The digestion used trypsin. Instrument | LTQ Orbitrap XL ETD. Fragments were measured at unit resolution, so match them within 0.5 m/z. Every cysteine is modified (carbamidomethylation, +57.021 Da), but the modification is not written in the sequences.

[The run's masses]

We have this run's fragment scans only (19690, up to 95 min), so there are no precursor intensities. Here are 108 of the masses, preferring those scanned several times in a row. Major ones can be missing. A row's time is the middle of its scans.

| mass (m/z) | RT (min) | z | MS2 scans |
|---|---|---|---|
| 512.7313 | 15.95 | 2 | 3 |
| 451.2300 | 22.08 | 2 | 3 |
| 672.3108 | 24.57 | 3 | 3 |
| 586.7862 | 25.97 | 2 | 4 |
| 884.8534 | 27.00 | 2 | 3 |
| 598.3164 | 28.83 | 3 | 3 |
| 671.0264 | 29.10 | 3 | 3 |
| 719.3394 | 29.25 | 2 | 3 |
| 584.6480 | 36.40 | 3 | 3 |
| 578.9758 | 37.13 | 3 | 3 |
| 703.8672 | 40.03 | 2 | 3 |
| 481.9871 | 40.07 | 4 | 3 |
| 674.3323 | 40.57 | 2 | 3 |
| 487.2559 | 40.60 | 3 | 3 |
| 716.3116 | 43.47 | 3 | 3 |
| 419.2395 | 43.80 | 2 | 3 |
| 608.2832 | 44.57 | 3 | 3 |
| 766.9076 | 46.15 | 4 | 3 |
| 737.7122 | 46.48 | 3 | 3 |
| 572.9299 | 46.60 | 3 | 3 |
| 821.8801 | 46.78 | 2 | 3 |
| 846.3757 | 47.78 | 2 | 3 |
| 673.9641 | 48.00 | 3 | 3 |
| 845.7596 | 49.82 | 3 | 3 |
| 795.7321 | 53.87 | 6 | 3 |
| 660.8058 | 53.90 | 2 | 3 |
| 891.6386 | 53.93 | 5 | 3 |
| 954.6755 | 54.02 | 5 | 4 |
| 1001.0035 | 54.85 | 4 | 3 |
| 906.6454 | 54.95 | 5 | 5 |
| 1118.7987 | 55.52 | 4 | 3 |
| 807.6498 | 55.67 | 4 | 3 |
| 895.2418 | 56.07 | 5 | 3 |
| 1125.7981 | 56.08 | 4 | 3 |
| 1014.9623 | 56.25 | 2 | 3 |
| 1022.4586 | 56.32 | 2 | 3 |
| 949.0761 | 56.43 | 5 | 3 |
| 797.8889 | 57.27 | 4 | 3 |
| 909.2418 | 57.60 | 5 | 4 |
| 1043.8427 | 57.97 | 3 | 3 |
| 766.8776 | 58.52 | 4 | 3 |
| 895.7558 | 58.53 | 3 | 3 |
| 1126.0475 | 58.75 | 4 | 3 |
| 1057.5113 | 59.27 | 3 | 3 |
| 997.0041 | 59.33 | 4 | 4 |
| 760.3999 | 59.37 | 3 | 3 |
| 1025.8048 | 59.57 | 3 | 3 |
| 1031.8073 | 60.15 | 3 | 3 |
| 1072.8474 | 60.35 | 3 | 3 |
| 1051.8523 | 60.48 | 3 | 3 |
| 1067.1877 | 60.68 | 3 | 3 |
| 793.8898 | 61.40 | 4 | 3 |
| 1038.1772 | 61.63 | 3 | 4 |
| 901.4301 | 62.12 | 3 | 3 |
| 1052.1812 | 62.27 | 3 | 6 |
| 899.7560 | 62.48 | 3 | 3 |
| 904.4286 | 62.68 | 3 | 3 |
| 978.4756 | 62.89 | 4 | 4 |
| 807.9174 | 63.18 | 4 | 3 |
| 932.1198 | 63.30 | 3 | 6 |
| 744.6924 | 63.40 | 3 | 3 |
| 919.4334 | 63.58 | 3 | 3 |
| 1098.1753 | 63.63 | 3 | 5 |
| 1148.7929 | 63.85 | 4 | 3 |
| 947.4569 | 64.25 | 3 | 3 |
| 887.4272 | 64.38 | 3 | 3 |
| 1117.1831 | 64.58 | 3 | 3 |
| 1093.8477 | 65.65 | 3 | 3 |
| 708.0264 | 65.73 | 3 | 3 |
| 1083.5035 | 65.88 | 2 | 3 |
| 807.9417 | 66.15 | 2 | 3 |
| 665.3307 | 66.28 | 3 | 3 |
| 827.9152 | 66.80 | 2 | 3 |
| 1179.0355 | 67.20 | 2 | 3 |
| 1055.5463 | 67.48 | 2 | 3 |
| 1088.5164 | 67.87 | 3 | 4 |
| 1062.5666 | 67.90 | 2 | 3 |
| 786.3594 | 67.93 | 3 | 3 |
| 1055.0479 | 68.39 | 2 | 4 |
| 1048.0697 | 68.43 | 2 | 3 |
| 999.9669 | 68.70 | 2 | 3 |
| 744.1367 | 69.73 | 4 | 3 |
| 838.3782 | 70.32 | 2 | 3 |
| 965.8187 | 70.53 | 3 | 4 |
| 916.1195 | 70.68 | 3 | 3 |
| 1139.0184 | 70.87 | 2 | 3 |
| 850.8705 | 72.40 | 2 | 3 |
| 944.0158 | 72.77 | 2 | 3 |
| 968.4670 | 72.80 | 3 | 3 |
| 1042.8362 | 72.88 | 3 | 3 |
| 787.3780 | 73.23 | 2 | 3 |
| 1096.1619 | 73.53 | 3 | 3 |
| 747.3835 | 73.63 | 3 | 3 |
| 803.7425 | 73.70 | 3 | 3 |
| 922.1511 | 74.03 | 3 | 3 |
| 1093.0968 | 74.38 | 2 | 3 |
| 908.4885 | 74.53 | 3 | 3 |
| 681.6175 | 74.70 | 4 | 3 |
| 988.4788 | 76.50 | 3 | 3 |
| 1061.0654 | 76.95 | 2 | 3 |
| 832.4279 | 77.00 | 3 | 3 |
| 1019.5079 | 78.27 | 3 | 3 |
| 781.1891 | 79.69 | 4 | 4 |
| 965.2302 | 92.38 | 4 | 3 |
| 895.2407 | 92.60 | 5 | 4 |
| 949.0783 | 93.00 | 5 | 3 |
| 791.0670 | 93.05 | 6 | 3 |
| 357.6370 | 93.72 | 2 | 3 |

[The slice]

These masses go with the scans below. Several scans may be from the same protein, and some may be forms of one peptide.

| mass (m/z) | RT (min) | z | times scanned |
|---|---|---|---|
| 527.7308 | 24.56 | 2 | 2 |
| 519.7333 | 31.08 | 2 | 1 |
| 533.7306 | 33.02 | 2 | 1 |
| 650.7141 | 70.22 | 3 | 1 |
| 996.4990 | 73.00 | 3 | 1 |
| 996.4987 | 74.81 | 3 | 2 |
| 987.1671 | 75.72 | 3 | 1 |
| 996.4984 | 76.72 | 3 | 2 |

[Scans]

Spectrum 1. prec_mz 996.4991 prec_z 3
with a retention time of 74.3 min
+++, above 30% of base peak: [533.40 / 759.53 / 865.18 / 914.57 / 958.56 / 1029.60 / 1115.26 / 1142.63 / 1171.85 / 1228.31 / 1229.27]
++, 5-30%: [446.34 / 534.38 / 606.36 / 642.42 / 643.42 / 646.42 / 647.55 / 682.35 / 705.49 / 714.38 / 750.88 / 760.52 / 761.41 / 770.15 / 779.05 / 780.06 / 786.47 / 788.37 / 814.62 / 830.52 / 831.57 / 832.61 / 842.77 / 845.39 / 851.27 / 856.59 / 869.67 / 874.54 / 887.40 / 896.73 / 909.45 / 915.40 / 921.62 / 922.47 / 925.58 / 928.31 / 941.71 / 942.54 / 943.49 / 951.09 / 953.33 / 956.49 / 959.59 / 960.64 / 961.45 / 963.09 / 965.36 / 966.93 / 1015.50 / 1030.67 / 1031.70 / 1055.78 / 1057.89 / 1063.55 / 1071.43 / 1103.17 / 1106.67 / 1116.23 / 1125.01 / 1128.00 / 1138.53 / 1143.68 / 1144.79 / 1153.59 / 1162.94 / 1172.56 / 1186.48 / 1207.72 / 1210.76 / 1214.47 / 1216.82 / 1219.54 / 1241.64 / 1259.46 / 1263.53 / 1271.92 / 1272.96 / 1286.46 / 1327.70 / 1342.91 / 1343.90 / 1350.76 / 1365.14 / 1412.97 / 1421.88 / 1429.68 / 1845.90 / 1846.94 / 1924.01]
What it could be: no reliable match

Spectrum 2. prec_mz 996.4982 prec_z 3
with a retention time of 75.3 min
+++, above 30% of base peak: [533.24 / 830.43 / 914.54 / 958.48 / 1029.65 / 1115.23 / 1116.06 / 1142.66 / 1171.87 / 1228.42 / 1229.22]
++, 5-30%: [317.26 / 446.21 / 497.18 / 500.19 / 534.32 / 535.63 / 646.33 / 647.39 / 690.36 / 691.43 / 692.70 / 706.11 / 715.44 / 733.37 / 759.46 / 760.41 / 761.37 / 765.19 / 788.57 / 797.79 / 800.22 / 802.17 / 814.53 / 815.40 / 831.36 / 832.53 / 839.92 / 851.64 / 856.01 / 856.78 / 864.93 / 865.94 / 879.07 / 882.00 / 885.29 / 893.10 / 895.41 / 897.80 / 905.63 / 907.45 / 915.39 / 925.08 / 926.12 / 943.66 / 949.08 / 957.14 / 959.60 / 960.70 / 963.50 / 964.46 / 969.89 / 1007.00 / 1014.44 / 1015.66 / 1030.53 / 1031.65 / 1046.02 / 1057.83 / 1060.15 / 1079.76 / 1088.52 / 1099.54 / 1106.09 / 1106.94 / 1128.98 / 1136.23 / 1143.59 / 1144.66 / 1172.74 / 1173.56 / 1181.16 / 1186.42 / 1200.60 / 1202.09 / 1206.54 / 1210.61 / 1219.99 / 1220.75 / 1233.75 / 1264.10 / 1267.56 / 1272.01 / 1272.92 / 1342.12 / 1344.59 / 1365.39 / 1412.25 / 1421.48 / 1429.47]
What it could be:
1. EVASQANDQAGDGTTTAT(fo)VLAQAIISEGLK (confidence 25%)
2. EVASQANDQAGDGTTT(fo)ATVLAQAIISEGLK (confidence 25%)
3. EVASQANDQAGDGTT(fo)TATVLAQAIISEGLK (confidence 25%)
4. EVASQANDQAGDGT(fo)TTATVLAQAIISEGLK (confidence 15%)
Fragment ions, assuming the first: 317.26 [y3+], 446.21 [y4+], 533.24 [y5+], 646.33 [y6+], 759.46 [y7+], 830.43 [y8+], 958.48 [y9+], 1029.65 [y10+], 1142.66 [y11+], 1202.09 [y24++], 815.40 [b8+], 1014.44 [b10+], 1186.42 [b12+], 1344.59 [b14+], 1115.23 [b23++], 1171.87 [b24++], 1228.42 [b25++], 1272.01 [b26++], 497.18 [b5-H2O+], 914.54 [b19-H2O++], 1106.09 [b23-H2O++], 1412.25 [b29-H2O++], 1421.48 [b29++ or y29-NH3++], 647.39 [y6+ 13C], 831.36 [y8+ 13C], 959.60 [y9+ 13C], 1030.53 [y10+ 13C], 1143.59 [y11+ 13C]

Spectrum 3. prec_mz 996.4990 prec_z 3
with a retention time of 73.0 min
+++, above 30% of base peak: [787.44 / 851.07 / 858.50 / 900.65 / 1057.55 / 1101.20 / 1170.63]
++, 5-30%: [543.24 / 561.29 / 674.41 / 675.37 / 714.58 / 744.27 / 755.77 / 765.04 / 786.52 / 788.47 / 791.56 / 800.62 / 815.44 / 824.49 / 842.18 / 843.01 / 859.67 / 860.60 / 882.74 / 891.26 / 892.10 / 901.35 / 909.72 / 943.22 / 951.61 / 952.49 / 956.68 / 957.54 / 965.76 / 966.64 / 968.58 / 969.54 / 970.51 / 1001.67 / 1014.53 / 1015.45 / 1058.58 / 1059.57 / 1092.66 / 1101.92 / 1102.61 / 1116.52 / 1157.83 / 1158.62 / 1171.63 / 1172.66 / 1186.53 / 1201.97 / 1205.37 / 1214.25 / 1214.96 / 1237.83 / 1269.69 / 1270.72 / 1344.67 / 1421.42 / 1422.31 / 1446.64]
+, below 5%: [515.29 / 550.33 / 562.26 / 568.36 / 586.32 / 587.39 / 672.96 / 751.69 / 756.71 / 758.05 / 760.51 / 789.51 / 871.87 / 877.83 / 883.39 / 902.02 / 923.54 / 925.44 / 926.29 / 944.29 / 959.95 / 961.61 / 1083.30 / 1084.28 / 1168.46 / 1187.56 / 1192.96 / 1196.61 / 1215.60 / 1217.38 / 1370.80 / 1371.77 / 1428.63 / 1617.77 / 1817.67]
What it could be:
1. EVASQANDQAGDGTTTATVLAQAIIS(fo)EGLK (confidence 85%)
2. other (confidence 15%)
Fragment ions: 561.29 [y5+], 674.41 [y6+], 787.44 [y7+], 858.50 [y8+], 1057.55 [y10+], 1170.63 [y11+], 1269.69 [y12+], 1370.80 [y13+], 901.35 [y18++], 515.29 [b5+], 586.32 [b6+], 815.44 [b8+], 1014.53 [b10+], 1186.53 [b12+], 1617.77 [b17+], 965.76 [b20++], 1101.20 [b23++], 1157.83 [b24++], 1214.25 [b25++], 1421.42 [b29++], 543.24 [y5-H2O+], 968.58 [y9-H2O+], 969.54 [y9-NH3+], 568.36 [b6-H2O+], 925.44 [b9-H2O+], 1168.46 [b12-H2O+], 765.04 [b16-H2O++], 800.62 [b17-H2O++], 851.07 [b18-H2O++], 900.65 [b19-H2O++], 562.26 [y5+ 13C], 675.37 [y6+ 13C], 788.47 [y7+ 13C], 859.67 [y8+ 13C], 970.51 [y9-NH3+ 13C], 1058.58 [y10+ 13C], 1171.63 [y11+ 13C], 1187.56 [b12+ 13C], 1371.77 [y13+ 13C]

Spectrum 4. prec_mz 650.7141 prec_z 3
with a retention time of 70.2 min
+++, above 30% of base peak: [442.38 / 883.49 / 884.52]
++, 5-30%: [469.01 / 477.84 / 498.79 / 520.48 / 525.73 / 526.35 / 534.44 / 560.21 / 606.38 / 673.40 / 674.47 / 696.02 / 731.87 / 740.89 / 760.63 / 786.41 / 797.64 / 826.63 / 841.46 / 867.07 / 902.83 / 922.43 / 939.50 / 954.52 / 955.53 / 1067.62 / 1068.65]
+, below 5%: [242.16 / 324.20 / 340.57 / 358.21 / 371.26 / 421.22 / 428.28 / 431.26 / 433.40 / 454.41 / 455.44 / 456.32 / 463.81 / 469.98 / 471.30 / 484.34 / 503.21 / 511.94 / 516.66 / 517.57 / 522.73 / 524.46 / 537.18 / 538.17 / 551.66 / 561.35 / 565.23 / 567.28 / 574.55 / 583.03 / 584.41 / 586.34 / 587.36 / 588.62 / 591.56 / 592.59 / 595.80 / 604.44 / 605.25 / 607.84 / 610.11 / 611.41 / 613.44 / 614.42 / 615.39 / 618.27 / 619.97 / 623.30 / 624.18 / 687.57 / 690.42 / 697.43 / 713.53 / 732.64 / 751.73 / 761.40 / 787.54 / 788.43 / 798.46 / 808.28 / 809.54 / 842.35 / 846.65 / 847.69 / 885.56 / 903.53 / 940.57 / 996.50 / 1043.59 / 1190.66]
What it could be:
1. KIDNLQELLPILENVAK (confidence 99%)
Fragment ions: 431.26 [y4+], 560.21 [y5+], 673.40 [y6+], 786.41 [y7+], 883.49 [y8+], 442.38 [y8++], 498.79 [y9++], 619.97 [y11++], 242.16 [b2+], 471.30 [b4+], 584.41 [b5+], 841.46 [b7+], 954.52 [b8+], 477.84 [b8++], 1067.62 [b9+], 534.44 [b9++], 696.02 [b12++], 867.07 [b15++], 567.28 [b5-NH3+], 525.73 [b9-H2O++ or b9-NH3++], 902.83 [b16++ or y16-H2O++], 561.35 [y5+ 13C], 674.47 [y6+ 13C], 787.54 [y7+ 13C], 842.35 [b7+ 13C], 884.52 [y8+ 13C], 955.53 [b8+ 13C], 1068.65 [b9+ 13C]

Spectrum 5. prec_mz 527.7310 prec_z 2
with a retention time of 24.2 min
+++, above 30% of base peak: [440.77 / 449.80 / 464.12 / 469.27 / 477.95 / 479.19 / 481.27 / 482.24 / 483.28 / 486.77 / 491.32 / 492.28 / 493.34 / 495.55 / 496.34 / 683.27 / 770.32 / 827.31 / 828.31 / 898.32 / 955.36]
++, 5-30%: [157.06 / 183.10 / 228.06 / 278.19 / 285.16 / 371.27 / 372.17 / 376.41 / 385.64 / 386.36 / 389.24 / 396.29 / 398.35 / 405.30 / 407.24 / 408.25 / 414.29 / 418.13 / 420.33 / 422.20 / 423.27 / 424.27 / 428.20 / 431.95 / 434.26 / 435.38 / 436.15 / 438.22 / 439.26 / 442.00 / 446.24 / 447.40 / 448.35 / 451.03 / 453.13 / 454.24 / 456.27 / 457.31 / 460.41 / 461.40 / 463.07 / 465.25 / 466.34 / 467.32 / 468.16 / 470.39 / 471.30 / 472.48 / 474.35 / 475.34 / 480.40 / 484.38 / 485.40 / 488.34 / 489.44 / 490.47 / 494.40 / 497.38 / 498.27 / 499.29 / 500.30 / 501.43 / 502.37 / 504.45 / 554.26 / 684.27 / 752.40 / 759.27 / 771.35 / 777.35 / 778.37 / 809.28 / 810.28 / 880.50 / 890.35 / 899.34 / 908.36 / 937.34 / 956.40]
What it could be:
1. VGAGSEM(ox)EMK (confidence 98%)
Fragment ions: 278.19 [y2+], 407.24 [y3+], 554.26 [y4+], 683.27 [y5+], 770.32 [y6+], 827.31 [y7+], 414.29 [y7++], 898.32 [y8+], 449.80 [y8++], 955.36 [y9+], 157.06 [b2+], 228.06 [b3+], 285.16 [b4+], 372.17 [b5+], 777.35 [b8+], 908.36 [b9+], 809.28 [y7-H2O+], 937.34 [y9-H2O+], 759.27 [b8-H2O+], 890.35 [b9-H2O+], 684.27 [y5+ 13C], 771.35 [y6+ 13C], 828.31 [y7+ 13C], 899.34 [y8+ 13C], 956.40 [y9+ 13C]

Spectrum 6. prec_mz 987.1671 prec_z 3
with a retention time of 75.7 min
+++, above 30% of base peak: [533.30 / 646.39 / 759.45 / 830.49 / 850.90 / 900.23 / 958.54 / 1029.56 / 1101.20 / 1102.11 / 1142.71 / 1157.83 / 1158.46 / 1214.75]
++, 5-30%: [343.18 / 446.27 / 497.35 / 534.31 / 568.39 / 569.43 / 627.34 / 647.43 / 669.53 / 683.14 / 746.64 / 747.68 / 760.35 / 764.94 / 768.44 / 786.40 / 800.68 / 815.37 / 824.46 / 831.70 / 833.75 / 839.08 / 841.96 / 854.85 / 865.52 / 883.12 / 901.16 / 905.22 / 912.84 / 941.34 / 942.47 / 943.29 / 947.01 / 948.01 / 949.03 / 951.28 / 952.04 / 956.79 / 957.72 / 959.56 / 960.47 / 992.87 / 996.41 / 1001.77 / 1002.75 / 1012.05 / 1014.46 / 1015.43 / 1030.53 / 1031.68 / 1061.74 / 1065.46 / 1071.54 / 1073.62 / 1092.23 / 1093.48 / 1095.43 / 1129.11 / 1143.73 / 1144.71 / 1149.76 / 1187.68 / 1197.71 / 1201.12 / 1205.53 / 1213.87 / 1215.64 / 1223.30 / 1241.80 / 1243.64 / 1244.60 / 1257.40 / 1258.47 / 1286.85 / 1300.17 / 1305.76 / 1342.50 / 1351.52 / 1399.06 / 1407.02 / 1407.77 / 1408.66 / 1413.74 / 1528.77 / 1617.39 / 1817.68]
Compared with scan 3, the neutral mass is about 28.00 Da lighter. Recurring here: scan 3's b8+, b10+, b23++ and b24++. Shifted by that mass: scan 3's y5+ to 533.30, y6+ to 646.39, y7+ to 759.45, y8+ to 830.49, y10+ to 1029.56.
What it could be:
1. EVASQANDQAGDGTTTATVLAQAIISEGLK (confidence 99%)
Fragment ions: 446.27 [y4+], 533.30 [y5+], 646.39 [y6+], 759.45 [y7+], 830.49 [y8+], 958.54 [y9+], 1029.56 [y10+], 1142.71 [y11+], 1241.80 [y12+], 1413.74 [y14+], 1187.68 [y24++], 1223.30 [y25++], 815.37 [b8+], 1014.46 [b10+], 1071.54 [b11+], 1243.64 [b13+], 1817.68 [b19+], 1001.77 [b21++], 1065.46 [b22++], 1101.20 [b23++], 1157.83 [b24++], 996.41 [b10-H2O+], 764.94 [b16-H2O++], 850.90 [b18-H2O++], 1092.23 [b23-H2O++], 1158.46 [a12+], 534.31 [y5+ 13C], 647.43 [y6+ 13C], 760.35 [y7+ 13C], 959.56 [y9+ 13C], 1015.43 [b10+ 13C], 1030.53 [y10+ 13C], 1143.73 [y11+ 13C]

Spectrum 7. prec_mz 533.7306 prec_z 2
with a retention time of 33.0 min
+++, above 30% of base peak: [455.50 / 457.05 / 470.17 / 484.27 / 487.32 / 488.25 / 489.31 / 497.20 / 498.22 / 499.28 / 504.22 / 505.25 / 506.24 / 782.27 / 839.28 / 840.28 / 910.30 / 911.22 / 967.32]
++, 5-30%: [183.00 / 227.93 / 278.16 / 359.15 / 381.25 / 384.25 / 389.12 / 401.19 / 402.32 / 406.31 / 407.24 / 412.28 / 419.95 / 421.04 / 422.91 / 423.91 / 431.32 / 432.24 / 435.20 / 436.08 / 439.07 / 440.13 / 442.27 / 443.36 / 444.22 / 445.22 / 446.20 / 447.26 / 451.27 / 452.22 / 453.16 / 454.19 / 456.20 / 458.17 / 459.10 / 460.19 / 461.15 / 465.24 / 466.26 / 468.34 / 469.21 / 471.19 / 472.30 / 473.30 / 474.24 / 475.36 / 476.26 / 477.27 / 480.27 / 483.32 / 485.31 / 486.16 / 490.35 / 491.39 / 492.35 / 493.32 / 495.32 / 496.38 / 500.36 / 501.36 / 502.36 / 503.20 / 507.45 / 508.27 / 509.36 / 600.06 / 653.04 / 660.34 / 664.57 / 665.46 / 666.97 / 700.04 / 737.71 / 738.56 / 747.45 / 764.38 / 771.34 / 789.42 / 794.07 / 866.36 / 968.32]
Compared with scan 5, this peptide measures about 12.00 Da heavier. Shared peaks include scan 5's b3+, y2+ and y3+. Moved by the same mass, divided by the ion's charge: scan 5's y6+ to 782.27, y7+ to 839.28, y8+ to 910.30, y8++ to 455.50, y9+ to 967.32.
What it could be:
1. VGAGS(fo)EMEMK (confidence 85%)
2. other (confidence 15%)
Fragment ions: 278.16 [y2+], 407.24 [y3+], 782.27 [y6+], 839.28 [y7+], 910.30 [y8+], 455.50 [y8++], 967.32 [y9+], 484.27 [y9++], 227.93 [b3+], 660.34 [b7+], 771.34 [b8-H2O+], 840.28 [y7+ 13C], 911.22 [y8+ 13C], 968.32 [y9+ 13C]

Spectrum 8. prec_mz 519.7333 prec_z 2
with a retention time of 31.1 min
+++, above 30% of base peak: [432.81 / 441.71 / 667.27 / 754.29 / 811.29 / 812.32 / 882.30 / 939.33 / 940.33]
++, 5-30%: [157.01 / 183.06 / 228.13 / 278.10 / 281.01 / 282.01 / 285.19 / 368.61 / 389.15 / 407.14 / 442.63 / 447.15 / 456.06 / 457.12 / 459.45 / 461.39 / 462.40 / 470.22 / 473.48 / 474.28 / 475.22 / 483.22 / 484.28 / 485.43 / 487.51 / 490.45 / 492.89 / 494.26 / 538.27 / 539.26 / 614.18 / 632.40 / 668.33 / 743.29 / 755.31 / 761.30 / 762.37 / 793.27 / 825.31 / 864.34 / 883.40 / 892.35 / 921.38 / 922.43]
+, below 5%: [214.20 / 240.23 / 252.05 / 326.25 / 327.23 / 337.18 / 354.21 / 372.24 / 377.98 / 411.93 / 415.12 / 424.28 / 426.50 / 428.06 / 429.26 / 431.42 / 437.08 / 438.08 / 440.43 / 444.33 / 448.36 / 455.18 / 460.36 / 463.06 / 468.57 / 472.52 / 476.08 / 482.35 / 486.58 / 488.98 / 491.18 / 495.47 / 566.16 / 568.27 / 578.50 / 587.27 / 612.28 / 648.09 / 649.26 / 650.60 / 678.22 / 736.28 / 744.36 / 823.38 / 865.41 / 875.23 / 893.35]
Relative to scan 5, the neutral mass is about 16.00 Da lighter. The peaks in common include that scan's b2+, b3+, b4+, b5+, y2+ and y3+. Moved by the same mass: scan 5's b8+ to 761.30, b9+ to 892.35, y4+ to 538.27, y5+ to 667.27, y6+ to 754.29.
What it could be:
1. VGAGSEMEMK (confidence 99%)
Fragment ions: 278.10 [y2+], 407.14 [y3+], 538.27 [y4+], 667.27 [y5+], 754.29 [y6+], 811.29 [y7+], 882.30 [y8+], 441.71 [y8++], 939.33 [y9+], 470.22 [y9++], 157.01 [b2+], 228.13 [b3+], 285.19 [b4+], 372.24 [b5+], 761.30 [b8+], 892.35 [b9+], 389.15 [y3-H2O+], 649.26 [y5-H2O+], 736.28 [y6-H2O+], 793.27 [y7-H2O+], 432.81 [y8-H2O++], 921.38 [y9-H2O+], 354.21 [b5-H2O+], 483.22 [b6-H2O+], 614.18 [b7-H2O+], 743.29 [b8-H2O+], 864.34 [y8-H2O+ or a9+], 484.28 [b6-H2O+ 13C], 539.26 [y4+ 13C], 668.33 [y5+ 13C], 744.36 [b8-H2O+ 13C], 755.31 [y6+ 13C], 762.37 [b8+ 13C], 812.32 [y7+ 13C], 883.40 [y8+ 13C], 893.35 [b9+ 13C], 940.33 [y9+ 13C]

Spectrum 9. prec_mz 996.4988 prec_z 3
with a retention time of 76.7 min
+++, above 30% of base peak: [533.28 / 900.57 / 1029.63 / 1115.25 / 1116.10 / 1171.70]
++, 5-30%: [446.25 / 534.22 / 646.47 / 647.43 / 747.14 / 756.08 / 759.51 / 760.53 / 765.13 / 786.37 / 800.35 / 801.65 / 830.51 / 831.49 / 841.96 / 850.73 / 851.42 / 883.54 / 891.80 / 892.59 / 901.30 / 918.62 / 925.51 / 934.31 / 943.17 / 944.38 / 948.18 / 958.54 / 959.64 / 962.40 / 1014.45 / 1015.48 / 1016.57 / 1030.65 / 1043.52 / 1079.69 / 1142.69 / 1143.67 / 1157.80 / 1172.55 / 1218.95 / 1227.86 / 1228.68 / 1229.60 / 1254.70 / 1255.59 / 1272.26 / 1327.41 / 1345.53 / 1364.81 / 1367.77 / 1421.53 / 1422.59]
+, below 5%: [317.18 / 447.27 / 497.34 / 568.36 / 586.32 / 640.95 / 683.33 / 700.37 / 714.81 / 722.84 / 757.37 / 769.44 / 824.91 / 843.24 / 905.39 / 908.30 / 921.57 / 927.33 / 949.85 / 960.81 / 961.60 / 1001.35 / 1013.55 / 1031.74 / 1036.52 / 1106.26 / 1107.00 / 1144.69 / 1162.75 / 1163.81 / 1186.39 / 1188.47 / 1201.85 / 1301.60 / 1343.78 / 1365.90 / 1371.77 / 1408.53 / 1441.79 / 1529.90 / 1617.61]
Same precursor as scan 3, but 4 min later. A modification may sit on another residue here, which would move the fragments between the two sites. Recurring here: scan 3's b6+, b10+ and b17+.
What it could be:
1. EVASQANDQAGDGTTTAT(fo)VLAQAIISEGLK (confidence 70%)
2. EVASQANDQAGDGTTT(fo)ATVLAQAIISEGLK (confidence 5%)
3. EVASQANDQAGDGTT(fo)TATVLAQAIISEGLK (confidence 5%)
4. other (confidence 20%)
Fragment ions, assuming the first: 317.18 [y3+], 446.25 [y4+], 533.28 [y5+], 646.47 [y6+], 759.51 [y7+], 830.51 [y8+], 958.54 [y9+], 1029.63 [y10+], 1142.69 [y11+], 1441.79 [y14+], 586.32 [b6+], 700.37 [b7+], 1014.45 [b10+], 1617.61 [b17+], 1015.48 [b21++], 1115.25 [b23++], 1171.70 [b24++], 1364.81 [b28++], 497.34 [b5-H2O+], 568.36 [b6-H2O+], 683.33 [b7-NH3+], 925.51 [b9-H2O+], 765.13 [b16-H2O++], 1043.52 [a11+], 447.27 [y4+ 13C], 534.22 [y5+ 13C], 647.43 [y6+ 13C], 760.53 [y7+ 13C], 831.49 [y8+ 13C], 959.64 [y9+ 13C], 1030.65 [y10+ 13C], 1143.67 [y11+ 13C]

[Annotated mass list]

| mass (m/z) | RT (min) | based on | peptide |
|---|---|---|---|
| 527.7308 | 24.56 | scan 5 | VGAGSEM(ox)EMK |
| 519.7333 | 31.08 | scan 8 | VGAGSEMEMK |
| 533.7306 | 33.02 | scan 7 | VGAGS(fo)EMEMK |
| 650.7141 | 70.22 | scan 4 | KIDNLQELLPILENVAK |
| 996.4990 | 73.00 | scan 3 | EVASQANDQAGDGTTTATVLAQAIIS(fo)EGLK |
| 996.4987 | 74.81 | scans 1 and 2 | EVASQANDQAGDGTTTAT(fo)VLAQAIISEGLK (site uncertain) |
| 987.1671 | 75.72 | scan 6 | EVASQANDQAGDGTTTATVLAQAIISEGLK |
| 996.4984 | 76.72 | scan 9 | EVASQANDQAGDGTTTAT(fo)VLAQAIISEGLK (site uncertain) |